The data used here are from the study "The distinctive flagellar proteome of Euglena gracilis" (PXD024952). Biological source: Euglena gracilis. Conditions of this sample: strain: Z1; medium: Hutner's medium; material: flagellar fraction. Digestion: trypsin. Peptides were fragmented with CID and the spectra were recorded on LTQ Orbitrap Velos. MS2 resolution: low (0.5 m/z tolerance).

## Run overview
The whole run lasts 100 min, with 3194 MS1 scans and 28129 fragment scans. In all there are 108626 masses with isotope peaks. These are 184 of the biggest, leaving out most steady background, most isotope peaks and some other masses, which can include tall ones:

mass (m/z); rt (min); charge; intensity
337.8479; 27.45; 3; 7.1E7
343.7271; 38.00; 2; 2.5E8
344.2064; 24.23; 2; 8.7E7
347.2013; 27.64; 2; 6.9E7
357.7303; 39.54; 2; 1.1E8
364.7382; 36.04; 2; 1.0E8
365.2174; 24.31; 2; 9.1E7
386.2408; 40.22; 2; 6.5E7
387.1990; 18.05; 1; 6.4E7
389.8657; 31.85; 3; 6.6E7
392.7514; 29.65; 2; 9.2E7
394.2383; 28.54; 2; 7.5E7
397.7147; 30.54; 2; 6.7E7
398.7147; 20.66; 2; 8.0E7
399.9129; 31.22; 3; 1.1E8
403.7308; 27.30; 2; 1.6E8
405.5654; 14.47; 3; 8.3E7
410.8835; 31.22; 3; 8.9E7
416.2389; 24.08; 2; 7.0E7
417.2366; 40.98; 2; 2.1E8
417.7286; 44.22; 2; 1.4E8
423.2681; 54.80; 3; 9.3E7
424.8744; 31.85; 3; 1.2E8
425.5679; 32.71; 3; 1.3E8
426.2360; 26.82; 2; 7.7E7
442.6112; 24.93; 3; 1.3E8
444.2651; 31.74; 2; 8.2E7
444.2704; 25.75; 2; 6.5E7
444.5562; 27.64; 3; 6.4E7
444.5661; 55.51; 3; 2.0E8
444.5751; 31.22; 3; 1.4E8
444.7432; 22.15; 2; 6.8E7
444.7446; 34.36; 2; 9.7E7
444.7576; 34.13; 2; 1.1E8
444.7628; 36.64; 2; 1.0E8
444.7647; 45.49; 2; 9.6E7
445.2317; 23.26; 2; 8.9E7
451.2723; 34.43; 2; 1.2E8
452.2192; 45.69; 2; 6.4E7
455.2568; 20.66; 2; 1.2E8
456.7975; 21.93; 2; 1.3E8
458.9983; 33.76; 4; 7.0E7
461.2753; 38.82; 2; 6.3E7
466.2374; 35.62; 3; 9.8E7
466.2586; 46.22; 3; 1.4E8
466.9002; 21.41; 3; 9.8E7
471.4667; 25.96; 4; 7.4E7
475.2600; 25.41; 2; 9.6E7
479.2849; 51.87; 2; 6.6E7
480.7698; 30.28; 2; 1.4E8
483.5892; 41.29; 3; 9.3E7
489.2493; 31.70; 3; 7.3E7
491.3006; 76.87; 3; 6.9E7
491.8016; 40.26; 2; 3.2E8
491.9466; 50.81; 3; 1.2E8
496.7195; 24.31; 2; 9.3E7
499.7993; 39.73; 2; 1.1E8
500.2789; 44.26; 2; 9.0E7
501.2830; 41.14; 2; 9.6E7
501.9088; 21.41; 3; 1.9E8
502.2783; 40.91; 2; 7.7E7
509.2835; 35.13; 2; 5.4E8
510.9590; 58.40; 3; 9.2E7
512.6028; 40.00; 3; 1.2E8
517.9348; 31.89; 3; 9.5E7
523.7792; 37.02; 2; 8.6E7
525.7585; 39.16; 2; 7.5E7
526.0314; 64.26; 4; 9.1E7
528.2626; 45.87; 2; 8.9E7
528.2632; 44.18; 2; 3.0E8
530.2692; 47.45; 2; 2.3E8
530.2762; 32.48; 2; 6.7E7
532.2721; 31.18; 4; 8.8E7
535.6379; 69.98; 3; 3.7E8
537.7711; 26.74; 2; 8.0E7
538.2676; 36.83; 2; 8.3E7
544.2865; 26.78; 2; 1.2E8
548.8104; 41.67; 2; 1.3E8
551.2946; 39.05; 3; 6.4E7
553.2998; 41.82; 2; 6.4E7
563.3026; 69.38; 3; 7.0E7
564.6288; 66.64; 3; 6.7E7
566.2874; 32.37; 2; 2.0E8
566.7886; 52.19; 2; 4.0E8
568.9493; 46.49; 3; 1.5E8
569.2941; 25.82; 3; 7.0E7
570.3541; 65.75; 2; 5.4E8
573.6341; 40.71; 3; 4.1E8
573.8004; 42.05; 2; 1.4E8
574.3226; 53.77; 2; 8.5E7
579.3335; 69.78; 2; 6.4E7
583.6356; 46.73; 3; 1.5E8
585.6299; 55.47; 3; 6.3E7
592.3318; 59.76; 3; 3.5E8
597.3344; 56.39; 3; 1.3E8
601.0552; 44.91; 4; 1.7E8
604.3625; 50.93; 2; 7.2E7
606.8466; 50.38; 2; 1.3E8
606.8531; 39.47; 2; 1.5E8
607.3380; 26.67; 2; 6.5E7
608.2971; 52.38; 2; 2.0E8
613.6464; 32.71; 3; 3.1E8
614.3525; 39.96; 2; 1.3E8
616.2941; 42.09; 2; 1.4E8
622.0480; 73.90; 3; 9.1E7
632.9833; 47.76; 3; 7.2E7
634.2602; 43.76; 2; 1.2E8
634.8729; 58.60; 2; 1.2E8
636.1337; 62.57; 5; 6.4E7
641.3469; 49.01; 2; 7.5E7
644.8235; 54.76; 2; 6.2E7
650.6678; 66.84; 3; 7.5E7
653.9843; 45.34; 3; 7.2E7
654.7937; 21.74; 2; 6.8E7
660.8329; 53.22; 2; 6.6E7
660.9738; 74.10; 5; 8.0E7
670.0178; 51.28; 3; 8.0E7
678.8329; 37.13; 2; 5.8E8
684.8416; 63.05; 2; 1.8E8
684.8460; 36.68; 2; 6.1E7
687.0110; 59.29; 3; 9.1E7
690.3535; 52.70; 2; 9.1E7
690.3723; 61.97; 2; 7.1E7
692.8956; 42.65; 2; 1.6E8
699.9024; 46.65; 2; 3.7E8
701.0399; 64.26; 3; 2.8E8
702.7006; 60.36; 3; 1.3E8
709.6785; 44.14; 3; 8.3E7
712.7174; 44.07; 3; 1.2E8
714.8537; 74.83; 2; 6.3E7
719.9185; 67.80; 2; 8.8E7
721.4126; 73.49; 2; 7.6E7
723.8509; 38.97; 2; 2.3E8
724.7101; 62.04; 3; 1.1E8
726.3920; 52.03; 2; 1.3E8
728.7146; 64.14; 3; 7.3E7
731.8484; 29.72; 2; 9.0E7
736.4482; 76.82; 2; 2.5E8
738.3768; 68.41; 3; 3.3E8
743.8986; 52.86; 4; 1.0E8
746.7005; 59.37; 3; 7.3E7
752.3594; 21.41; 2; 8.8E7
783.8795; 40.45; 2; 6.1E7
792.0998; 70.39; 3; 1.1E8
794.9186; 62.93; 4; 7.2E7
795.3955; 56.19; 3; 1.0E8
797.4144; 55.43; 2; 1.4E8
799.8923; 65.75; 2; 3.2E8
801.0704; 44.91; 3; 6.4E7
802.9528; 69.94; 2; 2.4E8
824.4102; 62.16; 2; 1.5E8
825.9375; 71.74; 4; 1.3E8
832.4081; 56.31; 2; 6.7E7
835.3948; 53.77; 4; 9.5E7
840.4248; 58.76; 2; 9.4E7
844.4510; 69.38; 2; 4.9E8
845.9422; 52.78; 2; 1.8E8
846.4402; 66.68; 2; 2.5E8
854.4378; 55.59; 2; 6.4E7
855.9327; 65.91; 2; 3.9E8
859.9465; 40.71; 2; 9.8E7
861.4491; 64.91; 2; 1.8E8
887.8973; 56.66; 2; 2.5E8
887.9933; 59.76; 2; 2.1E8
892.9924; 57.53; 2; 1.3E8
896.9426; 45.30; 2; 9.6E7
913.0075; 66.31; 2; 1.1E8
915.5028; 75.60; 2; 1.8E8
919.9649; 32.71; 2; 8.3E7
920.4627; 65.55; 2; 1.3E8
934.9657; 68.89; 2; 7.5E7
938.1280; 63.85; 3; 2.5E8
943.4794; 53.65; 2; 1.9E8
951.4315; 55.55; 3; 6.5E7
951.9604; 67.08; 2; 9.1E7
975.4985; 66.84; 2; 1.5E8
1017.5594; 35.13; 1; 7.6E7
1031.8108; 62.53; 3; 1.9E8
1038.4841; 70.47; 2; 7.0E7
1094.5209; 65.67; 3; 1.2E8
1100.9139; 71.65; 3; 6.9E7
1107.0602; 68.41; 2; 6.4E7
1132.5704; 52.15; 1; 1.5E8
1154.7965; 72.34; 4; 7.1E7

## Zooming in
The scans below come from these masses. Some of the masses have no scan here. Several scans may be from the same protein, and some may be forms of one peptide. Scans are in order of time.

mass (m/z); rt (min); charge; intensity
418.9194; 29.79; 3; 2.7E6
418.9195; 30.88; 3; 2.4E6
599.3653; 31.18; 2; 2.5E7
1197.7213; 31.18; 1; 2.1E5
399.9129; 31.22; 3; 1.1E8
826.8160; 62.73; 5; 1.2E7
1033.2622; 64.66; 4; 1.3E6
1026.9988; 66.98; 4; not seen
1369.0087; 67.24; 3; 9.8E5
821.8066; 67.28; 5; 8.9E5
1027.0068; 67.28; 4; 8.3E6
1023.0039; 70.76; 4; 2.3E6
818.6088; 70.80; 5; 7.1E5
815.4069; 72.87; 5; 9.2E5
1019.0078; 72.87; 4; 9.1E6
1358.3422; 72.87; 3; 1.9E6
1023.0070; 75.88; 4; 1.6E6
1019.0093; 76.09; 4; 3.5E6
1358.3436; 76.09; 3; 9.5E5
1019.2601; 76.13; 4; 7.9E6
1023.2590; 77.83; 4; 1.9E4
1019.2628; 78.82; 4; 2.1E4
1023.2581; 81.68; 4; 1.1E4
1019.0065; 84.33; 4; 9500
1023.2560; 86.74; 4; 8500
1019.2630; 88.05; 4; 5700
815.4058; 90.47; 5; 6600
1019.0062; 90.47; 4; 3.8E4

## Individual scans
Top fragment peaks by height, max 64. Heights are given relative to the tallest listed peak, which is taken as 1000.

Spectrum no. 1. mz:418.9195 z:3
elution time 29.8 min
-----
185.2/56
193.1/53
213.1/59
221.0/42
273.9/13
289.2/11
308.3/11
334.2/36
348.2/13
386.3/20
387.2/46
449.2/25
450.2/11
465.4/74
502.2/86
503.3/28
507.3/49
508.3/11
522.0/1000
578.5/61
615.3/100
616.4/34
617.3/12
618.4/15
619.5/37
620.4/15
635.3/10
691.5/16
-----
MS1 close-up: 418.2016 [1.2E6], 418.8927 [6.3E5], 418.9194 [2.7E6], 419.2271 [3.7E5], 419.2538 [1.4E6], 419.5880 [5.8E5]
Matched peaks:
185.2 → a2
213.1 → b2
465.4 → y9 2+
522.0 → y10 2+
578.5 → y11 2+
Best match: VIISAPGKGD[+57.0215]LK
ID confidence: 30%
Runners-up: VIISAPGK[+57.0215]GDLK, 10%
Source protein: Glyceraldehyde-3-phosphate dehydrogenase (gapC, Q43311, Euglena gracilis), if the peptide is right

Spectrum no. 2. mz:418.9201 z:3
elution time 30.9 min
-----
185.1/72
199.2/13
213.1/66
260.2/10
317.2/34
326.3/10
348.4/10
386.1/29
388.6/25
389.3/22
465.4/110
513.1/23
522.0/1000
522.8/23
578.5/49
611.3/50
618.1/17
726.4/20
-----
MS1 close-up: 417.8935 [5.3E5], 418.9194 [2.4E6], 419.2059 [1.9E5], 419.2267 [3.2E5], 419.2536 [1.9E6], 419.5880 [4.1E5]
Matched peaks:
185.1 → a2
213.1 → b2
260.2 → y2
326.3 → b3
465.4 → y9 2+
522.0 → y10 2+
578.5 → y11 2+
Best match: VIISAPGKGD[+57.0215]LK
ID confidence: 30%
Runners-up: VIISAPGK[+57.0215]GDLK, 10%
Source protein: Glyceraldehyde-3-phosphate dehydrogenase (gapC, Q43311, Euglena gracilis), if the peptide is right

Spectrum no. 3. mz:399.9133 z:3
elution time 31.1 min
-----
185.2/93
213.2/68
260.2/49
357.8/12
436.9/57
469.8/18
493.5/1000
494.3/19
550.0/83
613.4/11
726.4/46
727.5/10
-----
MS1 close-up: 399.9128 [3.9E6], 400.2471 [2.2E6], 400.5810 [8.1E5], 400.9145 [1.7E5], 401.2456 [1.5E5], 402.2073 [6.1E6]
Matched peaks:
185.2 → a2
213.2 → b2
260.2 → y2
436.9 → y9 2+
493.5 → y10 2+
550.0 → y11 2+
Best match: VIISAPGKGDLK
ID confidence: 90%
Source protein: Glyceraldehyde-3-phosphate dehydrogenase (gapC, Q43311, Euglena gracilis)

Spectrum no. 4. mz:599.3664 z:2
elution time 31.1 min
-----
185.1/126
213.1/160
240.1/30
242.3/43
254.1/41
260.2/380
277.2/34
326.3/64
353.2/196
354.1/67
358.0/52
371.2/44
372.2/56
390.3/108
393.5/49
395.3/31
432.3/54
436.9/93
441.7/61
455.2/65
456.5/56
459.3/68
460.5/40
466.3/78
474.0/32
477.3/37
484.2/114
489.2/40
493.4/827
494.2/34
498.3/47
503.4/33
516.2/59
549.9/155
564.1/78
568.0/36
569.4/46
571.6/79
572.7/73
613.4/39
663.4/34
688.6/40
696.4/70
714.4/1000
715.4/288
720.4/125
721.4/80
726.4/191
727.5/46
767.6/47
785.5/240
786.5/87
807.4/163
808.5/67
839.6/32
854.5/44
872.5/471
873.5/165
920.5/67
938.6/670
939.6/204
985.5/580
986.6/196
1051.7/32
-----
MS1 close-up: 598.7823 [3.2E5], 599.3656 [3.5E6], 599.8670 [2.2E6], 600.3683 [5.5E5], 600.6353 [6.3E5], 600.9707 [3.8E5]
The same neutral mass as scan 3, at another charge and at about the same time. The peaks in common include that scan's b2, y2, y9 2+, y10 2+ and y11 2+.
Matched peaks:
185.1 → a2
213.1 → b2
242.3 → y2-H2O
260.2 → y2
326.3 → b3
395.3 → b4-H2O
432.3 → y4
436.9 → y9 2+
466.3 → b5-H2O
484.2 → b5
493.4 → y10 2+
549.9 → y11 2+
696.4 → y7-H2O
714.4 → y7
715.4 → y7 iso1
785.5 → y8
786.5 → y8 iso1
854.5 → y9-H2O
872.5 → y9
873.5 → y9 iso1
920.5 → b10-H2O
938.6 → b10
939.6 → b10 iso1
985.5 → y10
986.6 → y10 iso1
1051.7 → b11
Best match: VIISAPGKGDLK
ID confidence: 99%
Source protein: Glyceraldehyde-3-phosphate dehydrogenase (gapC, Q43311, Euglena gracilis)

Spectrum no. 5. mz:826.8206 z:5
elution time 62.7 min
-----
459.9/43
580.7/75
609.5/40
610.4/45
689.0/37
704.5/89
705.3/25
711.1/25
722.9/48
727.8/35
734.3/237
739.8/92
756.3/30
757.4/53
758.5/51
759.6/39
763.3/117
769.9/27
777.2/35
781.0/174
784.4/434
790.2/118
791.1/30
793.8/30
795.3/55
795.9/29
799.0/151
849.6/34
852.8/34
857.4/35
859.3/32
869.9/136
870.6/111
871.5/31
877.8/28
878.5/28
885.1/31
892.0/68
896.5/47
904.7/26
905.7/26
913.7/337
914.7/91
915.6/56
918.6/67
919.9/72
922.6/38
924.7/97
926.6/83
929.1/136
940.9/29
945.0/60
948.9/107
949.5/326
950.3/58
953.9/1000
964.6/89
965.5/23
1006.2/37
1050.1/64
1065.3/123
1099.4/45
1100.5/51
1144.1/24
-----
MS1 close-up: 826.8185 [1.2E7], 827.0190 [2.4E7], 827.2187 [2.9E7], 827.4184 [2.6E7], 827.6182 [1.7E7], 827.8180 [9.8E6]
Matched peaks:
609.5 → y5
790.2 → y14 2+
869.9 → y15 2+
913.7 → y16 2+
918.6 → y8
949.5 → y17 2+
1006.2 → y18 2+
Best match: TIVMGVNHTEYQASMD[+57.0215]VVSNASC[+57.0215]TTNC[+57.0215]LAPLVHVLLK
ID confidence: 15%
Runners-up: TIVMGVNHTEYQASM[+57.0215]DVVSNASC[+57.0215]TTNC[+57.0215]LAPLVHVLLK, 5%; TIVMGVNH[+57.0215]TEYQASMDVVSNASC[+57.0215]TTNC[+57.0215]LAPLVHVLLK, 5%; TIVMGVNHTE[+57.0215]YQASMDVVSNASC[+57.0215]TTNC[+57.0215]LAPLVHVLLK, 5%
Source protein: Glyceraldehyde-3-phosphate dehydrogenase (gapC, Q43311, Euglena gracilis), if the peptide is right

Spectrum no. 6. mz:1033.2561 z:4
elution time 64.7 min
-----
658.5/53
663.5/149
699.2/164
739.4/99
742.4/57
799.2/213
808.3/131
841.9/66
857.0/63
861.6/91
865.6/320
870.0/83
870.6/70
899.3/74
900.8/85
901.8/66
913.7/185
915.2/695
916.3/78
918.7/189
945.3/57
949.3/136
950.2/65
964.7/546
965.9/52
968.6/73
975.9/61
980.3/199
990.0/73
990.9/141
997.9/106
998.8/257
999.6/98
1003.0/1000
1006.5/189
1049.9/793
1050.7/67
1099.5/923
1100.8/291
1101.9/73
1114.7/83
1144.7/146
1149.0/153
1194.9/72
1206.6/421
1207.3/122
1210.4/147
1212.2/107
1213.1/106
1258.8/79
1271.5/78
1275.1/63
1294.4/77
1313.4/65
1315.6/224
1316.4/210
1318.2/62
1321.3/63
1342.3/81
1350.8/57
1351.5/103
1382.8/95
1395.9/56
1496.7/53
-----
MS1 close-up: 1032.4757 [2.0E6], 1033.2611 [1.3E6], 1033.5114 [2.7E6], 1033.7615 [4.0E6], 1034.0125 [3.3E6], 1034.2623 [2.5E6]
Matched peaks:
739.4 → y13 2+
870.0 → y15 2+
913.7 → y16 2+
918.7 → y8
949.3 → y17 2+
1006.5 → y18 2+
1049.9 → y19 2+
1099.5 → y20 2+
1149.0 → y21 2+
1206.6 → y22 2+
1210.4 → y32 3+
1315.6 → y24 2+
1318.2 → b24-H2O 2+
1350.8 → y25 2+
Best match: TIVMGVNH[+57.0215]TEYQASMDVVSNASC[+57.0215]TTNC[+57.0215]LAPLVHVLLK
ID confidence: 15%
Runners-up: TIVM[+57.0215]GVNHTEYQASMDVVSNASC[+57.0215]TTNC[+57.0215]LAPLVHVLLK, 10%; TIVMGVNHTE[+57.0215]YQASMDVVSNASC[+57.0215]TTNC[+57.0215]LAPLVHVLLK, 10%
Source protein: Glyceraldehyde-3-phosphate dehydrogenase (gapC, Q43311, Euglena gracilis), if the peptide is right

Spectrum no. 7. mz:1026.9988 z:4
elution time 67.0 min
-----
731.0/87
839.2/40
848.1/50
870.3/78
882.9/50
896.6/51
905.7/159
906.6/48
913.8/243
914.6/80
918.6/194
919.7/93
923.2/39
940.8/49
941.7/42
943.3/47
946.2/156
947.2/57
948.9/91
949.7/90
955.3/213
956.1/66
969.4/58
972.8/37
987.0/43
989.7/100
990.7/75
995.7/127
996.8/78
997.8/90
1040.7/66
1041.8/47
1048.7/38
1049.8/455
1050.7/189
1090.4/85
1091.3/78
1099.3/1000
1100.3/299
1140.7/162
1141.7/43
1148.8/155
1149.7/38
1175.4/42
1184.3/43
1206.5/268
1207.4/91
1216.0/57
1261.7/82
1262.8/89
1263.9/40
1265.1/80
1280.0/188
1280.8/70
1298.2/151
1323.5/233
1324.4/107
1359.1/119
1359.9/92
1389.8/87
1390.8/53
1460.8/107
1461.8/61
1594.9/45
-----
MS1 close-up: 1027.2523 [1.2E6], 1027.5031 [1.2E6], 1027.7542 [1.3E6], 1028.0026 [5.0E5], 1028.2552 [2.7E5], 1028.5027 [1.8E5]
Matched peaks:
731.0 → b13 2+
905.7 → b16 2+
913.8 → y16 2+
918.6 → y8
919.7 → y8 iso1
955.3 → b17 2+
969.4 → b9
989.7 → y9
990.7 → y9 iso1
995.7 → b18-H2O 2+
1049.8 → y19 2+
1099.3 → y20 2+
1140.7 → b21 2+
1148.8 → y21 2+
1184.3 → b22 2+
1206.5 → y22 2+
1261.7 → b11
1262.8 → y11
1263.9 → y11 iso1
1280.0 → y23 2+
1323.5 → y24 2+
1359.1 → y25 2+
1389.8 → b12
1390.8 → b12 iso1
1460.8 → b13
1461.8 → b13 iso1
Best match: TIVM[+15.9949]GVNHTEYQASM[+15.9949]DVVSNASC[+57.0215]TTNC[+57.0215]LAPLVHVLLK
ID confidence: 98%
Source protein: Glyceraldehyde-3-phosphate dehydrogenase (gapC, Q43311, Euglena gracilis)

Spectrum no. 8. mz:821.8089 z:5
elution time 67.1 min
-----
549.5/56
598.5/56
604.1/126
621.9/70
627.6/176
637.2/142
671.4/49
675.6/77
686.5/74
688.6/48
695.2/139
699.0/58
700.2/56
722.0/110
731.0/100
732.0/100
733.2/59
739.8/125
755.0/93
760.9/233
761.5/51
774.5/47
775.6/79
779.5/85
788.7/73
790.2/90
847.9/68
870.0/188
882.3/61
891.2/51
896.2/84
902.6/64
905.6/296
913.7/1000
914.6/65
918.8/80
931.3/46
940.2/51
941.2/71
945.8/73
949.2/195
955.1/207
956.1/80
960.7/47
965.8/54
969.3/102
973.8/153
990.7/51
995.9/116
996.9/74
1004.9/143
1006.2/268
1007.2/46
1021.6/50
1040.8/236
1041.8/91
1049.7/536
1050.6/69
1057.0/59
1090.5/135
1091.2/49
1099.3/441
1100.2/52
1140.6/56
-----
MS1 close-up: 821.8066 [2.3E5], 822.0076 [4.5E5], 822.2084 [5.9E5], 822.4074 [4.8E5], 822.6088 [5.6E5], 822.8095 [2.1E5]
Same neutral mass as scan 7, in a different charge state and at about the same time. The peaks in common include scan 7's b9, b13 2+, b16 2+, b17 2+, y16 2+, y19 2+ and y20 2+.
Matched peaks:
731.0 → b13 2+
790.2 → y14 2+
870.0 → y15 2+
905.6 → b16 2+
913.7 → y16 2+
949.2 → y17 2+ or y26 3+
955.1 → b17 2+
969.3 → b9
1004.9 → b18 2+
1006.2 → y18 2+
1049.7 → y19 2+
1099.3 → y20 2+
Best match: TIVM[+15.9949]GVNHTEYQASM[+15.9949]DVVSNASC[+57.0215]TTNC[+57.0215]LAPLVHVLLK
ID confidence: 98%
Source protein: Glyceraldehyde-3-phosphate dehydrogenase (gapC, Q43311, Euglena gracilis)

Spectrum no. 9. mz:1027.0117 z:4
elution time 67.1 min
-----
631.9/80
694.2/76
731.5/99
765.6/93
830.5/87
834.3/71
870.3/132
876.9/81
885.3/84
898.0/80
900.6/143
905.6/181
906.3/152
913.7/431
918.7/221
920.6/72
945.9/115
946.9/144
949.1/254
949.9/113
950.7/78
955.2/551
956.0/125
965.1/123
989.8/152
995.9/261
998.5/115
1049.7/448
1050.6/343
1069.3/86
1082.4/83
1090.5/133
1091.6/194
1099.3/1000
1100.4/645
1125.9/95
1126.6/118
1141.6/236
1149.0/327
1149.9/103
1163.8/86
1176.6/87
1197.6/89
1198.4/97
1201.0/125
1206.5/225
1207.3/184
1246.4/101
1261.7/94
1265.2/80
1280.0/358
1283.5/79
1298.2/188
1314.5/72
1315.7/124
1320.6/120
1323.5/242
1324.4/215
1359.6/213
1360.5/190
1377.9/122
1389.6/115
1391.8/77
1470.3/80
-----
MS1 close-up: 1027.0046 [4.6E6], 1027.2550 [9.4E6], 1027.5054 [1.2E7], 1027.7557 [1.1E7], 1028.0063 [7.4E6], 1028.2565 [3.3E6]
The same neutral mass as scan 8, at another charge and at about the same time. The peaks in common include that scan's b16 2+, b17 2+, y16 2+, y19 2+ and y20 2+.
Matched peaks:
694.2 → y19-H2O 3+
731.5 → b7
905.6 → b16 2+
906.3 → y25 3+
913.7 → y16 2+
918.7 → y8
949.1 → y17 2+ or y26 3+
955.2 → b17 2+
989.8 → y9
1049.7 → y19 2+
1099.3 → y20 2+
1149.0 → y21 2+
1163.8 → y31 3+
1261.7 → b11
1280.0 → y23 2+
1323.5 → y24 2+
1389.6 → b12
Best match: TIVM[+15.9949]GVNHTEYQASM[+15.9949]DVVSNASC[+57.0215]TTNC[+57.0215]LAPLVHVLLK
ID confidence: 98%
Source protein: Glyceraldehyde-3-phosphate dehydrogenase (gapC, Q43311, Euglena gracilis)

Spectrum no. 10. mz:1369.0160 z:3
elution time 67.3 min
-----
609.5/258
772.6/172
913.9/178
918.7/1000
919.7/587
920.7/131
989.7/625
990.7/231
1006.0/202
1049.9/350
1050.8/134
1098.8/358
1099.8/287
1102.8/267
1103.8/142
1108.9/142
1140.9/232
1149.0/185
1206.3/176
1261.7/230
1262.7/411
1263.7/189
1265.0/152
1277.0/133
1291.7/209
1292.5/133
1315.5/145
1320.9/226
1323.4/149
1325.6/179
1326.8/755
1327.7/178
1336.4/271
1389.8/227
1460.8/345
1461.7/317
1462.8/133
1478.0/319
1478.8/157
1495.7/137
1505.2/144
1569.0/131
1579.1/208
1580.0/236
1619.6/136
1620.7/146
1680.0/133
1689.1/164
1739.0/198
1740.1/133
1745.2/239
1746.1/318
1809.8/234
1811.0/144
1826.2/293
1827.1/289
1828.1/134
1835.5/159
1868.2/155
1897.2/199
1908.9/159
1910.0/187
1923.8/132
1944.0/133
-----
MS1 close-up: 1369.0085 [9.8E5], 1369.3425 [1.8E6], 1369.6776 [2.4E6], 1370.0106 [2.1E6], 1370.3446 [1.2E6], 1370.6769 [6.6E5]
The same neutral mass as scan 9, in a different charge state and at about the same time. The peaks in common include that scan's b11, b12, y8, y9, y19 2+, y21 2+ and y24 2+.
Matched peaks:
609.5 → y5
918.7 → y8
919.7 → y8 iso1
989.7 → y9
990.7 → y9 iso1
1049.9 → y19 2+
1098.8 → b10
1099.8 → b10 iso1
1102.8 → y10
1103.8 → y10 iso1
1140.9 → b21 2+
1149.0 → y21 2+
1206.3 → y22 2+
1261.7 → b11
1262.7 → y11
1263.7 → y11 iso1
1265.0 → y34 3+
1323.4 → y24 2+
1389.8 → b12
1460.8 → b13
1461.7 → b13 iso1
1478.0 → y13
1478.8 → y13 iso1
1569.0 → y28 2+
1579.1 → y14
1580.0 → y14 iso1
1619.6 → y29 2+
1739.0 → y15
1740.1 → y15 iso1
1745.2 → y31 2+
1809.8 → b16
1811.0 → b16 iso1
1826.2 → y16
1827.1 → y16 iso1
1897.2 → y17
1908.9 → b17
1910.0 → b17 iso1
1923.8 → b35 2+
Best match: TIVM[+15.9949]GVNHTEYQASM[+15.9949]DVVSNASC[+57.0215]TTNC[+57.0215]LAPLVHVLLK
ID confidence: 90%
Source protein: Glyceraldehyde-3-phosphate dehydrogenase (gapC, Q43311, Euglena gracilis)

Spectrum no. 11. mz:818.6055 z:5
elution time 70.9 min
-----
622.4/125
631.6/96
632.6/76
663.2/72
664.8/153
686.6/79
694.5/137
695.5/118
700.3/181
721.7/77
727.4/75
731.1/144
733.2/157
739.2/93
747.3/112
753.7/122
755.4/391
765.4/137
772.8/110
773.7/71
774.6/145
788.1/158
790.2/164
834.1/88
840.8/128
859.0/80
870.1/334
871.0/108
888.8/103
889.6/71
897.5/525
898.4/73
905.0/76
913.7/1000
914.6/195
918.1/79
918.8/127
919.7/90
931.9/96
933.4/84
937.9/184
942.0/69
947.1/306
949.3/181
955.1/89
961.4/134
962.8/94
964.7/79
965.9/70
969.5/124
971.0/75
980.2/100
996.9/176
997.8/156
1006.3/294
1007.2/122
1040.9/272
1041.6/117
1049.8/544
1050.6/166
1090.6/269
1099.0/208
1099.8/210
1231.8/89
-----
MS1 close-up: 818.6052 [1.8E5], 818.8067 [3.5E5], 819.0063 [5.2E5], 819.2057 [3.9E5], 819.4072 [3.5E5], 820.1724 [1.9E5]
Compared with scan 7, the neutral mass is about 15.97 Da lighter. Shared peaks include that scan's b9, y8, y16 2+ and y19 2+. Moved by the same mass, divided by the ion's charge: that scan's b16 2+ to 897.5, b17 2+ to 947.1.
Matched peaks:
774.6 → b14 2+
790.2 → y14 2+
870.1 → y15 2+
897.5 → b16 2+
913.7 → y16 2+
918.8 → y8
919.7 → y8 iso1
947.1 → b17 2+
969.5 → b9
1006.3 → y18 2+
1049.8 → y19 2+
Best match: TIVM[+15.9949]GVNHTEYQASMDVVSNASC[+57.0215]TTNC[+57.0215]LAPLVHVLLK
ID confidence: 55%
Runners-up: TIVMGVNHTEYQASM[+15.9949]DVVSNASC[+57.0215]TTNC[+57.0215]LAPLVHVLLK, 30%
Source protein: Glyceraldehyde-3-phosphate dehydrogenase (gapC, Q43311, Euglena gracilis)

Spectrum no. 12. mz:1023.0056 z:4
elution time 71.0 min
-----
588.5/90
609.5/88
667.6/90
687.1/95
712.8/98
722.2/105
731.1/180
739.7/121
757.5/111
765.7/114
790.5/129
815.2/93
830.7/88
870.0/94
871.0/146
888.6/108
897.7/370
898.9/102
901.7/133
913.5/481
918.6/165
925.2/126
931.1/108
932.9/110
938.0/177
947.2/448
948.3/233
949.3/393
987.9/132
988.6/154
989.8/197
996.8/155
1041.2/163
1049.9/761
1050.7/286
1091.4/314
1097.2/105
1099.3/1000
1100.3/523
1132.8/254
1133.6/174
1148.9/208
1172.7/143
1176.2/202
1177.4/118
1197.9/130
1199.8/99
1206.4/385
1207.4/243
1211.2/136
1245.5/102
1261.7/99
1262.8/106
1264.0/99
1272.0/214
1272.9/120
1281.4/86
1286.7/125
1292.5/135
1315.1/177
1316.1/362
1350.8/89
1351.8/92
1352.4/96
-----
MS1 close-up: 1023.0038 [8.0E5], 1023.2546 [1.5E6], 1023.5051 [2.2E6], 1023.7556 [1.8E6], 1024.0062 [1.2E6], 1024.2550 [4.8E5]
Relative to scan 7, the neutral mass is about 15.97 Da lighter. The peaks in common include that scan's y8, y9, y11, y16 2+, y19 2+, y20 2+, y21 2+ and y22 2+. Moved by the same mass, divided by the ion's charge: scan 7's b16 2+ to 897.7, b17 2+ to 947.2, b21 2+ to 1132.8, b22 2+ to 1176.2, y25 2+ to 1350.8.
Matched peaks:
609.5 → y5
739.7 → y13 2+
897.7 → b16 2+
913.5 → y16 2+
918.6 → y8
947.2 → b17 2+
949.3 → y17 2+
989.8 → y9
1049.9 → y19 2+
1097.2 → b20 2+
1099.3 → y20 2+
1132.8 → b21 2+
1148.9 → y21 2+
1176.2 → b22 2+
1206.4 → y22 2+
1261.7 → b11
1262.8 → y11
1264.0 → y11 iso1
1315.1 → y24 2+ or b36 3+
1350.8 → y25 2+
Best match: TIVM[+15.9949]GVNHTEYQASMDVVSNASC[+57.0215]TTNC[+57.0215]LAPLVHVLLK
ID confidence: 90%
Runners-up: TIVMGVNHTEYQASM[+15.9949]DVVSNASC[+57.0215]TTNC[+57.0215]LAPLVHVLLK, 10%
Source protein: Glyceraldehyde-3-phosphate dehydrogenase (gapC, Q43311, Euglena gracilis)

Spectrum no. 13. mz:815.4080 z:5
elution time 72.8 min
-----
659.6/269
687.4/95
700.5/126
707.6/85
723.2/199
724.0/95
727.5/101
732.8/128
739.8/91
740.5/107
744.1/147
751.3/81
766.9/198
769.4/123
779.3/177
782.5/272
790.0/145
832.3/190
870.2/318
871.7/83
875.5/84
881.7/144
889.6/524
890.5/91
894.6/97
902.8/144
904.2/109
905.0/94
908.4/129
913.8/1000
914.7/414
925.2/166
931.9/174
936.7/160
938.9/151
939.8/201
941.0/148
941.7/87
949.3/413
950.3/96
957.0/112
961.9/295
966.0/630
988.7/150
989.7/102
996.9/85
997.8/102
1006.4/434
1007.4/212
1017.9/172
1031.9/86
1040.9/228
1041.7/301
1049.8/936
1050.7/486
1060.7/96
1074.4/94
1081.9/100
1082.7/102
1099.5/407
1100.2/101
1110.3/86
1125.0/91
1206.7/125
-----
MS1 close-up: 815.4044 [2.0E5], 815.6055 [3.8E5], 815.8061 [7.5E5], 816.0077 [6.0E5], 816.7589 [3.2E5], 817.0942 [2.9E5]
Against scan 12, this peptide measures about 15.99 Da lighter. The peaks in common include scan 12's y16 2+, y17 2+, y19 2+ and y20 2+. Moved by the same mass, divided by the ion's charge: that scan's b16 2+ to 889.6.
Matched peaks:
687.4 → b12 2+ or a7
870.2 → y15 2+
889.6 → b16 2+
913.8 → y16 2+
949.3 → y17 2+
988.7 → b18 2+
1006.4 → y18 2+
1031.9 → b19 2+
1049.8 → y19 2+
1099.5 → y20 2+
Best match: TIVMGVNHTEYQASMDVVSNASC[+57.0215]TTNC[+57.0215]LAPLVHVLLK
ID confidence: 90%
Source protein: Glyceraldehyde-3-phosphate dehydrogenase (gapC, Q43311, Euglena gracilis)

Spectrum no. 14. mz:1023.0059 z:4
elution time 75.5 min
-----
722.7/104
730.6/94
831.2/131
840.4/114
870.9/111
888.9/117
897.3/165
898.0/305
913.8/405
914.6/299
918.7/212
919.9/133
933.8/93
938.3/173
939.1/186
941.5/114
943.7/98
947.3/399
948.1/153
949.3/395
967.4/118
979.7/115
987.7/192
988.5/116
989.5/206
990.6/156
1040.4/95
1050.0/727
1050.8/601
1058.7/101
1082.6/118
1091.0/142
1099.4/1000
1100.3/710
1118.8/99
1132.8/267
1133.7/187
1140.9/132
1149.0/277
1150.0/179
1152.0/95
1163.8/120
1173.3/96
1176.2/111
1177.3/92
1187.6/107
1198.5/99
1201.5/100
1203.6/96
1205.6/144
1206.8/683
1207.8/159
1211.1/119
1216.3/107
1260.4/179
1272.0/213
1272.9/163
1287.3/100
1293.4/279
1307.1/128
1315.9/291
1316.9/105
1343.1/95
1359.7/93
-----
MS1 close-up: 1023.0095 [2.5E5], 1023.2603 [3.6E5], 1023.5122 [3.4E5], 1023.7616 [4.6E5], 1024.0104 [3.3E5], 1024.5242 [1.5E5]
Same precursor as scan 12, but 4 min later. A modification may sit on another residue here, which would move the fragments between the two sites. Recurring here: that scan's b17 2+, b21 2+, b22 2+, y8, y9, y16 2+, y19 2+ and y20 2+.
Matched peaks:
913.8 → y16 2+
918.7 → y8
947.3 → b17 2+
949.3 → y17 2+ or y26 3+
989.5 → y9
990.6 → y9 iso1
1050.0 → y19 2+
1082.6 → b10
1099.4 → y20 2+
1132.8 → b21 2+
1176.2 → b22 2+
Best match: TIVMGVNHTEYQASM[+15.9949]DVVSNASC[+57.0215]TTNC[+57.0215]LAPLVHVLLK
ID confidence: 60%
Runners-up: TIVM[+15.9949]GVNHTEYQASMDVVSNASC[+57.0215]TTNC[+57.0215]LAPLVHVLLK, 30%
Source protein: Glyceraldehyde-3-phosphate dehydrogenase (gapC, Q43311, Euglena gracilis)

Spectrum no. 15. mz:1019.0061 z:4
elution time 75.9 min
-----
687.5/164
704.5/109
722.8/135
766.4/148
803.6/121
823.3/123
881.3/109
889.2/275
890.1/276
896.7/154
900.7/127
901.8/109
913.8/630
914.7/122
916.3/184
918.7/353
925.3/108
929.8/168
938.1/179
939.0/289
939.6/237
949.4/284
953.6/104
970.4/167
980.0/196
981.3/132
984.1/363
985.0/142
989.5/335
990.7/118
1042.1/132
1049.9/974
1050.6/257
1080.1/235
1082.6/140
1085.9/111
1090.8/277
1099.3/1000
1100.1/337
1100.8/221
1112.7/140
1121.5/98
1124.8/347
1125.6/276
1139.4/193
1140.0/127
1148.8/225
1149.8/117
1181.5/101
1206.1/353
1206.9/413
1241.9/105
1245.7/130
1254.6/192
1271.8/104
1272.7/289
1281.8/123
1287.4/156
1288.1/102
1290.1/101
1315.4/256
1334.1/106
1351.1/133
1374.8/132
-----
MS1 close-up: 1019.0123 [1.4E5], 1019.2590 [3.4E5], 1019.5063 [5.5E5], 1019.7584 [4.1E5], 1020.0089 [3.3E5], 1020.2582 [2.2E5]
The same neutral mass as scan 13, in a different charge state, but 3 min later. Shared peaks include that scan's y16 2+, y19 2+ and y20 2+.
Matched peaks:
766.4 → b14 2+ or y21 3+
803.6 → y7-H2O
913.8 → y16 2+
918.7 → y8
939.0 → b17 2+
953.6 → b9
989.5 → y9
990.7 → y9 iso1
1049.9 → y19 2+
1082.6 → b10
1099.3 → y20 2+
1124.8 → b21 2+
1148.8 → y21 2+
1206.1 → y22 2+
1245.7 → b11 or y11-NH3
1271.8 → y23 2+
1315.4 → y24 2+
Best match: TIVMGVNHTEYQASMDVVSNASC[+57.0215]TTNC[+57.0215]LAPLVHVLLK
ID confidence: 90%
Source protein: Glyceraldehyde-3-phosphate dehydrogenase (gapC, Q43311, Euglena gracilis)

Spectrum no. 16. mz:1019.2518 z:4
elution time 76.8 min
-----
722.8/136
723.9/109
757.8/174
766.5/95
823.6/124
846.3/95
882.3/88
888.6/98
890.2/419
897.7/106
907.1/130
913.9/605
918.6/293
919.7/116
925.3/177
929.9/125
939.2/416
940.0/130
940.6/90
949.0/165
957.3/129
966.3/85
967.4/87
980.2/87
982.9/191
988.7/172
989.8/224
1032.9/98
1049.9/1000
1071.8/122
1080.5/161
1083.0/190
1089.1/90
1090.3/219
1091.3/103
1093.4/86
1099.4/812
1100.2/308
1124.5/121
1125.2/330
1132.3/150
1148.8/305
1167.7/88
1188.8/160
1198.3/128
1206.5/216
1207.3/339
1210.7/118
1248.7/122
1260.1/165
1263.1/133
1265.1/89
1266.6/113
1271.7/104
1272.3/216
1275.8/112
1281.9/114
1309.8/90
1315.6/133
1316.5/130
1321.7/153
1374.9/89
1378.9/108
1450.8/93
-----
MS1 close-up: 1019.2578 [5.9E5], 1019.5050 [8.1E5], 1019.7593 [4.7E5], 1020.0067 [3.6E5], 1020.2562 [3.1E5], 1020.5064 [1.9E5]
Relative to scan 13, the neutral mass is about 0.97 Da heavier. Recurring here: scan 13's b18 2+, y16 2+, y19 2+ and y20 2+.
Matched peaks:
766.5 → b14 2+ or y21 3+
913.9 → y16 2+
918.6 → y8
919.7 → y8 iso1
939.2 → b17 2+
988.7 → b18 2+
989.8 → y9
1049.9 → y19 2+
1089.1 → b20 2+
1099.4 → y20 2+
1272.3 → y23 2+
Best match: TIVMGVNHTEYQASMDVVSNASC[+57.0215]TTN[+0.9840]C[+57.0215]LAPLVHVLLK
ID confidence: 55%
Runners-up: TIVMGVNHTEYQASMDVVSN[+0.9840]ASC[+57.0215]TTNC[+57.0215]LAPLVHVLLK, 25%; TIVMGVNHTEYQASMDVVSNASC[+57.0215]TTNC[+57.0215]LAPLVHVLLK with an M+1 precursor, 5%
Source protein: Glyceraldehyde-3-phosphate dehydrogenase (gapC, Q43311, Euglena gracilis)

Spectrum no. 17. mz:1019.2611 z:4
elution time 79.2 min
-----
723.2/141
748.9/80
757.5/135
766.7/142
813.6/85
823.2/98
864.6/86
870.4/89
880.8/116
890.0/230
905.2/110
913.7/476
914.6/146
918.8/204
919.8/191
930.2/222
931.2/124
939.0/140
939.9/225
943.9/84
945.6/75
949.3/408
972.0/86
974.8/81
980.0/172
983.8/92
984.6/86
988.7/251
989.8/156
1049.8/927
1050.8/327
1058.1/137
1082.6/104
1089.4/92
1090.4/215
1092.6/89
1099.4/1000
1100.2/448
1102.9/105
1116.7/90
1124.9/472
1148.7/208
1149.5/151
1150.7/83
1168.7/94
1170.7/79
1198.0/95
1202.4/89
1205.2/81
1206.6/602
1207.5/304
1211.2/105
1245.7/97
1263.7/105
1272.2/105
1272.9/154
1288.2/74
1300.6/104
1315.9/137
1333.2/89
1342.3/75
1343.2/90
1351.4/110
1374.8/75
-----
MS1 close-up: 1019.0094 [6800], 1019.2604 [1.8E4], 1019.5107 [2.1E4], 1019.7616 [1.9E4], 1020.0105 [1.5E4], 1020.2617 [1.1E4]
Matched peaks:
766.7 → b14 2+ or y21 3+
913.7 → y16 2+
918.8 → y8
939.0 → b17 2+
949.3 → y17 2+
988.7 → b18 2+
1049.8 → y19 2+
1082.6 → b10
1089.4 → b20 2+
1099.4 → y20 2+
1102.9 → y10
1124.9 → b21 2+
1168.7 → b22 2+
1206.6 → y22 2+
1245.7 → b11 or y11-NH3
1272.2 → y23 2+
1315.9 → y24 2+
1342.3 → y25-H2O 2+
1351.4 → y25 2+
Best match: TIVMGVNHTEYQASMDVVSN[+0.9840]ASC[+57.0215]TTNC[+57.0215]LAPLVHVLLK
ID confidence: 50%
Runners-up: TIVMGVNHTEYQASMDVVSNASC[+57.0215]TTNC[+57.0215]LAPLVHVLLK with an M+1 precursor, 15%; TIVMGVNHTEYQ[+0.9840]ASMDVVSNASC[+57.0215]TTNC[+57.0215]LAPLVHVLLK, 10%; TIVMGVNHTEYQASMDVVSNASC[+57.0215]TTN[+0.9840]C[+57.0215]LAPLVHVLLK, 10%
Source protein: Glyceraldehyde-3-phosphate dehydrogenase (gapC, Q43311, Euglena gracilis), if the peptide is right

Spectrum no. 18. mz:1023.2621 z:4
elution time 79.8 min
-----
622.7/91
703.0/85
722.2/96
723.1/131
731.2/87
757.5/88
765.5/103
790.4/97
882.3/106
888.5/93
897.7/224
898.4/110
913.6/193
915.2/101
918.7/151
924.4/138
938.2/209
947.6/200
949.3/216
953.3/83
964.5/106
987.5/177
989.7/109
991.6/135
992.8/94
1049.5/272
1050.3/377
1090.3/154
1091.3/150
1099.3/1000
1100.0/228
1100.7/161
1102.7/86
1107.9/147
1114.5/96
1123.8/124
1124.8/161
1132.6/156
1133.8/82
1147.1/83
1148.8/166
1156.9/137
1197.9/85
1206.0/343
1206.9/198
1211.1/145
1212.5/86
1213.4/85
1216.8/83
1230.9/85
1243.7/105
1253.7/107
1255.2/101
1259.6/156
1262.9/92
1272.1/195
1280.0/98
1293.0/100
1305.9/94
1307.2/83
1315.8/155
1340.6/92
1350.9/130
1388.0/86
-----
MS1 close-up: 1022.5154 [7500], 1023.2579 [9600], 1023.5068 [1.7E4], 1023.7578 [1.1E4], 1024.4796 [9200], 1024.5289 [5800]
Matched peaks:
918.7 → y8
989.7 → y9
1049.5 → y19 2+
1099.3 → y20 2+
1102.7 → y10
1132.6 → b21 2+
1148.8 → y21 2+
1206.0 → y22 2+
1262.9 → y11 or y23-H2O 2+
1350.9 → y25 2+
Best match: TIVM[+15.9949]GVNHTEYQASMDVVSNASC[+57.0215]TTNC[+57.0215]LAPLVHVLLK with an M+1 precursor
ID confidence: 40%
Runners-up: TIVM[+15.9949]GVNHTEYQASMDVVSNASC[+57.0215]TTN[+0.9840]C[+57.0215]LAPLVHVLLK, 15%; TIVM[+15.9949]GVNHTEYQASMDVVSN[+0.9840]ASC[+57.0215]TTNC[+57.0215]LAPLVHVLLK, 10%; TIVM[+15.9949]GVN[+0.9840]HTEYQASMDVVSNASC[+57.0215]TTNC[+57.0215]LAPLVHVLLK, 10%
Source protein: Glyceraldehyde-3-phosphate dehydrogenase (gapC, Q43311, Euglena gracilis), if the peptide is right

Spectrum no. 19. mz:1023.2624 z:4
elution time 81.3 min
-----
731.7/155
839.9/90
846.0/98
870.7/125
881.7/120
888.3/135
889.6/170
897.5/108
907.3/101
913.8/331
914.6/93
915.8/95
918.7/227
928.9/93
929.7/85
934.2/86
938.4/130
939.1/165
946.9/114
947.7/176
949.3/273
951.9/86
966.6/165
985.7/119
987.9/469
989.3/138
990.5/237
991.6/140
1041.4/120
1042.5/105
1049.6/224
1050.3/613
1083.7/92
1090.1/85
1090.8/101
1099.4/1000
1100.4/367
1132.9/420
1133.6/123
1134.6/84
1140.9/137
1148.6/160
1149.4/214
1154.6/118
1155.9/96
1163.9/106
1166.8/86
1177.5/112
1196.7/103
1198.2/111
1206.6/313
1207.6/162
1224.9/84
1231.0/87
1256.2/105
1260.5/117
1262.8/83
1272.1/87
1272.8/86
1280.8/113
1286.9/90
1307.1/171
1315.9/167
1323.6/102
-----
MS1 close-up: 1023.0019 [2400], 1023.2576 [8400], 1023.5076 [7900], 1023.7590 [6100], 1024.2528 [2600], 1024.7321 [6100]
Matched peaks:
918.7 → y8
1050.3 → y19 2+
1099.4 → y20 2+
1132.9 → b21 2+
1149.4 → y21 2+
1206.6 → y22 2+
1256.2 → b23 2+
1262.8 → y11
1315.9 → y24 2+
Best match: TIVM[+15.9949]GVNHTEYQASMDVVSNASC[+57.0215]TTN[+0.9840]C[+57.0215]LAPLVHVLLK
ID confidence: 35%
Runners-up: TIVM[+15.9949]GVNHTEYQASMDVVSN[+0.9840]ASC[+57.0215]TTNC[+57.0215]LAPLVHVLLK, 25%; TIVM[+15.9949]GVNHTEYQASMDVVSNASC[+57.0215]TTNC[+57.0215]LAPLVHVLLK with an M+1 precursor, 25%
Source protein: Glyceraldehyde-3-phosphate dehydrogenase (gapC, Q43311, Euglena gracilis), if the peptide is right

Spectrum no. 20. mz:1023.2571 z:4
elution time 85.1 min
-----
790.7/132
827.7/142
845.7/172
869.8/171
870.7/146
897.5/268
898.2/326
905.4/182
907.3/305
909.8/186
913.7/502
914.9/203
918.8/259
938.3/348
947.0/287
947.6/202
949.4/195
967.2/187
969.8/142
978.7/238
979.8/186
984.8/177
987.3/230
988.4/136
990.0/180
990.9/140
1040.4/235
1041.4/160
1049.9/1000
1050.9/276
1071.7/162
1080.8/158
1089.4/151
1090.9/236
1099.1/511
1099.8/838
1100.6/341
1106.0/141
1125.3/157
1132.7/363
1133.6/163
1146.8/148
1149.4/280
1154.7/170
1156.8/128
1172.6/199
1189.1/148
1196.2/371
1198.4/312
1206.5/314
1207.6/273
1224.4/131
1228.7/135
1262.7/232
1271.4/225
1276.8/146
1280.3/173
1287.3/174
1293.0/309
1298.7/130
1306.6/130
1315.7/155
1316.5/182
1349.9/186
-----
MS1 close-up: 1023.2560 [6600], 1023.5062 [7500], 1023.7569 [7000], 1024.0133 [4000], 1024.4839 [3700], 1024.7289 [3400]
Matched peaks:
897.5 → b16 2+
918.8 → y8
947.0 → b17 2+
1049.9 → y19 2+
1099.8 → y20 2+
1132.7 → b21 2+
1149.4 → y21 2+
1206.5 → y22 2+
1262.7 → y11
1280.3 → y23 2+
1293.0 → y35 3+
1306.6 → b24 2+
Best match: TIVMGVNHTEYQASM[+15.9949]DVVSNASC[+57.0215]TTN[+0.9840]C[+57.0215]LAPLVHVLLK
ID confidence: 35%
Runners-up: TIVM[+15.9949]GVNHTEYQASMDVVSN[+0.9840]ASC[+57.0215]TTNC[+57.0215]LAPLVHVLLK, 20%; TIVMGVNHTEYQASM[+15.9949]DVVSNASC[+57.0215]TTNC[+57.0215]LAPLVHVLLK with an M+1 precursor, 20%; TIVMGVNHTEYQASM[+15.9949]DVVSN[+0.9840]ASC[+57.0215]TTNC[+57.0215]LAPLVHVLLK, 10%
Source protein: Glyceraldehyde-3-phosphate dehydrogenase (gapC, Q43311, Euglena gracilis), if the peptide is right

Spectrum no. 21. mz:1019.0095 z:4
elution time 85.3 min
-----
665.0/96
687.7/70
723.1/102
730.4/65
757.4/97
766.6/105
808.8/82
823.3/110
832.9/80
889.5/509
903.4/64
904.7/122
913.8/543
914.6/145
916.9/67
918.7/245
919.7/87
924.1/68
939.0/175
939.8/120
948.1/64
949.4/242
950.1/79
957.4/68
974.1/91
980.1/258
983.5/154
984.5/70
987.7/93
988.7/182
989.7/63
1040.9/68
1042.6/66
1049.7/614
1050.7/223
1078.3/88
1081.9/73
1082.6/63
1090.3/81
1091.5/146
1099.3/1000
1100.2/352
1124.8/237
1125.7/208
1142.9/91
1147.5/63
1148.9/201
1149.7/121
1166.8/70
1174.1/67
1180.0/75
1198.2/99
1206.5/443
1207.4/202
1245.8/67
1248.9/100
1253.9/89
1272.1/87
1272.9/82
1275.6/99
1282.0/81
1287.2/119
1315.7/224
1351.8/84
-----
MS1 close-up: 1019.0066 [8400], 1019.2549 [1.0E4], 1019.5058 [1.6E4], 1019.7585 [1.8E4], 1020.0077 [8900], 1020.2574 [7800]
The same neutral mass as scan 13, in a different charge state, but 12 min later. Recurring here: that scan's b16 2+, b18 2+, y16 2+, y19 2+ and y20 2+.
Matched peaks:
723.1 → b13 2+
889.5 → b16 2+
913.8 → y16 2+
918.7 → y8
919.7 → y8 iso1
939.0 → b17 2+
988.7 → b18 2+
1049.7 → y19 2+
1082.6 → b10
1099.3 → y20 2+
1124.8 → b21 2+
1148.9 → y21 2+
1206.5 → y22 2+
1272.1 → y23 2+ or b35 3+
1287.2 → y35 3+
Best match: TIVMGVNHTEYQASMDVVSNASC[+57.0215]TTNC[+57.0215]LAPLVHVLLK
ID confidence: 90%
Source protein: Glyceraldehyde-3-phosphate dehydrogenase (gapC, Q43311, Euglena gracilis)

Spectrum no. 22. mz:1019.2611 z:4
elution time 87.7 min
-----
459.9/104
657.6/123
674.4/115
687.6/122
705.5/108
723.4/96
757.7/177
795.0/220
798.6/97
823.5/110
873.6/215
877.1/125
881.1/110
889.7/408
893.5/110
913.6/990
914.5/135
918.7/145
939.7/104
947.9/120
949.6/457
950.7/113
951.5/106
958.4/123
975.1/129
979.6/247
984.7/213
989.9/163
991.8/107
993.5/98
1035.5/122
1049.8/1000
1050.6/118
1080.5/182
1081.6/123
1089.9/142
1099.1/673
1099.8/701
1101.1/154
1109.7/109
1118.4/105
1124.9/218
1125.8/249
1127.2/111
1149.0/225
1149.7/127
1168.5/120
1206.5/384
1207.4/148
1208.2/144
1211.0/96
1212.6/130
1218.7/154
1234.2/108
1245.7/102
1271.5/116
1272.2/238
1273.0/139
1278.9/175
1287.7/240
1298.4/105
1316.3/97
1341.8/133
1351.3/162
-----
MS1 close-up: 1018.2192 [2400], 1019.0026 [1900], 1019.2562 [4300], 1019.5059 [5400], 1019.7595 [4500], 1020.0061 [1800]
Matched peaks:
723.4 → b13 2+
889.7 → b16 2+
913.6 → y16 2+
918.7 → y8
1049.8 → y19 2+
1099.1 → y20 2+
1149.0 → y21 2+
1168.5 → b22 2+
1206.5 → y22 2+
1245.7 → y11-NH3
Best match: TIVMGVN[+0.9840]HTEYQASMDVVSNASC[+57.0215]TTNC[+57.0215]LAPLVHVLLK
ID confidence: 20%
Runners-up: TIVMGVNHTEYQASMDVVSN[+0.9840]ASC[+57.0215]TTNC[+57.0215]LAPLVHVLLK, 15%; TIVMGVNHTEYQASMDVVSNASC[+57.0215]TTNC[+57.0215]LAPLVHVLLK with an M+1 precursor, 15%; TIVMGVNHTEYQ[+0.9840]ASMDVVSNASC[+57.0215]TTNC[+57.0215]LAPLVHVLLK, 15%
Source protein: Glyceraldehyde-3-phosphate dehydrogenase (gapC, Q43311, Euglena gracilis), if the peptide is right

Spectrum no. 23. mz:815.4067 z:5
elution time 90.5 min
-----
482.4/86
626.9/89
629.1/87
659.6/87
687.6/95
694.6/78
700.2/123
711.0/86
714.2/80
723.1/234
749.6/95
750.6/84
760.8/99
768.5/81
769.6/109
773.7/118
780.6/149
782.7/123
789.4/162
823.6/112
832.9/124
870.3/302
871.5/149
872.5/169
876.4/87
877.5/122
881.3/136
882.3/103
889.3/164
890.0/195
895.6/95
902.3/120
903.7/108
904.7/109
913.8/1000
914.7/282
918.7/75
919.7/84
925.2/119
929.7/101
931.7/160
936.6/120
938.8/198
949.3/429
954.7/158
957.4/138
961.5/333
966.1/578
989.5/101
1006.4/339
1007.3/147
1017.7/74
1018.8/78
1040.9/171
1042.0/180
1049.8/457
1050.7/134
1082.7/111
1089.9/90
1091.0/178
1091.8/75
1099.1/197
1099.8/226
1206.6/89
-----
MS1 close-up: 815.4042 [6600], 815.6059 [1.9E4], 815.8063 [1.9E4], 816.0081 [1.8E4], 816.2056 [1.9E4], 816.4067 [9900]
Same neutral mass as scan 15, in a different charge state, but 15 min later. Shared peaks include scan 15's y8, y9, y16 2+, y19 2+ and y20 2+.
Matched peaks:
687.6 → b12 2+
723.1 → b13 2+
870.3 → y15 2+
913.8 → y16 2+
918.7 → y8
949.3 → y17 2+
989.5 → y9
1006.4 → y18 2+
1049.8 → y19 2+
1099.1 → y20 2+
Best match: TIVMGVNHTEYQASMDVVSNASC[+57.0215]TTNC[+57.0215]LAPLVHVLLK
ID confidence: 90%
Source protein: Glyceraldehyde-3-phosphate dehydrogenase (gapC, Q43311, Euglena gracilis)

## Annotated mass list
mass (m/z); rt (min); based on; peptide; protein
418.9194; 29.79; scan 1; VIISAPGKGD[+57.0215]LK (only a guess); gapC, if the peptide is right
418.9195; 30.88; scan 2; VIISAPGKGD[+57.0215]LK (only a guess); gapC, if the peptide is right
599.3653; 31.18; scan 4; VIISAPGKGDLK; gapC
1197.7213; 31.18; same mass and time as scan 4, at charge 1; VIISAPGKGDLK; gapC
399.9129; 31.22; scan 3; VIISAPGKGDLK; gapC
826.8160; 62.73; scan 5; TIVMGVNHTEYQASMD[+57.0215]VVSNASC[+57.0215]TTNC[+57.0215]LAPLVHVLLK (only a guess); gapC, if the peptide is right
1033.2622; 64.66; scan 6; TIVMGVNH[+57.0215]TEYQASMDVVSNASC[+57.0215]TTNC[+57.0215]LAPLVHVLLK (only a guess); gapC, if the peptide is right
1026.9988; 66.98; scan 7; TIVM[+15.9949]GVNHTEYQASM[+15.9949]DVVSNASC[+57.0215]TTNC[+57.0215]LAPLVHVLLK; gapC
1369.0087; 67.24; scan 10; TIVM[+15.9949]GVNHTEYQASM[+15.9949]DVVSNASC[+57.0215]TTNC[+57.0215]LAPLVHVLLK; gapC
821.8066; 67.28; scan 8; TIVM[+15.9949]GVNHTEYQASM[+15.9949]DVVSNASC[+57.0215]TTNC[+57.0215]LAPLVHVLLK; gapC
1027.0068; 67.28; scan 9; TIVM[+15.9949]GVNHTEYQASM[+15.9949]DVVSNASC[+57.0215]TTNC[+57.0215]LAPLVHVLLK; gapC
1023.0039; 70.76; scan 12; TIVM[+15.9949]GVNHTEYQASMDVVSNASC[+57.0215]TTNC[+57.0215]LAPLVHVLLK (site uncertain); gapC
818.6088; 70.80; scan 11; TIVM[+15.9949]GVNHTEYQASMDVVSNASC[+57.0215]TTNC[+57.0215]LAPLVHVLLK (site uncertain); gapC
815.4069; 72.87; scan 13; TIVMGVNHTEYQASMDVVSNASC[+57.0215]TTNC[+57.0215]LAPLVHVLLK; gapC
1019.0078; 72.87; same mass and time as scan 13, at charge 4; TIVMGVNHTEYQASMDVVSNASC[+57.0215]TTNC[+57.0215]LAPLVHVLLK; gapC
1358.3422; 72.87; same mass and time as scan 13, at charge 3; TIVMGVNHTEYQASMDVVSNASC[+57.0215]TTNC[+57.0215]LAPLVHVLLK; gapC
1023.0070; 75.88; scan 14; TIVMGVNHTEYQASM[+15.9949]DVVSNASC[+57.0215]TTNC[+57.0215]LAPLVHVLLK (site uncertain); gapC
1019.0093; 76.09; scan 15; TIVMGVNHTEYQASMDVVSNASC[+57.0215]TTNC[+57.0215]LAPLVHVLLK; gapC
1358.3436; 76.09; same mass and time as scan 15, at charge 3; TIVMGVNHTEYQASMDVVSNASC[+57.0215]TTNC[+57.0215]LAPLVHVLLK; gapC
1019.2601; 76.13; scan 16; TIVMGVNHTEYQASMDVVSNASC[+57.0215]TTN[+0.9840]C[+57.0215]LAPLVHVLLK (modification uncertain); gapC
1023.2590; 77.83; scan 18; TIVM[+15.9949]GVNHTEYQASMDVVSNASC[+57.0215]TTNC[+57.0215]LAPLVHVLLK with an M+1 precursor (only a guess); gapC, if the peptide is right
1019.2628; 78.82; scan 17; TIVMGVNHTEYQASMDVVSN[+0.9840]ASC[+57.0215]TTNC[+57.0215]LAPLVHVLLK (only a guess); gapC, if the peptide is right
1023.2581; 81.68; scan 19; TIVM[+15.9949]GVNHTEYQASMDVVSNASC[+57.0215]TTN[+0.9840]C[+57.0215]LAPLVHVLLK (only a guess); gapC, if the peptide is right
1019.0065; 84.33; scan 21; TIVMGVNHTEYQASMDVVSNASC[+57.0215]TTNC[+57.0215]LAPLVHVLLK; gapC
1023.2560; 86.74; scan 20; TIVMGVNHTEYQASM[+15.9949]DVVSNASC[+57.0215]TTN[+0.9840]C[+57.0215]LAPLVHVLLK (only a guess); gapC, if the peptide is right
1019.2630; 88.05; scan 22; TIVMGVN[+0.9840]HTEYQASMDVVSNASC[+57.0215]TTNC[+57.0215]LAPLVHVLLK (only a guess); gapC, if the peptide is right
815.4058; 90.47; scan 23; TIVMGVNHTEYQASMDVVSNASC[+57.0215]TTNC[+57.0215]LAPLVHVLLK; gapC
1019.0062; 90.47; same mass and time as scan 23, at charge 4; TIVMGVNHTEYQASMDVVSNASC[+57.0215]TTNC[+57.0215]LAPLVHVLLK; gapC

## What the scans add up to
- Scans 3, 4, 7, 8, 9, 10, 11, 12, 13, 14, 15, 16, 21 and 23: 2 peptides of Glyceraldehyde-3-phosphate dehydrogenase (gapC, Q43311, Euglena gracilis). These scans cover residues 132-180 of its 353 residues. Scans 1, 2, 5, 6, 17, 18, 19, 20 and 22 may belong here too.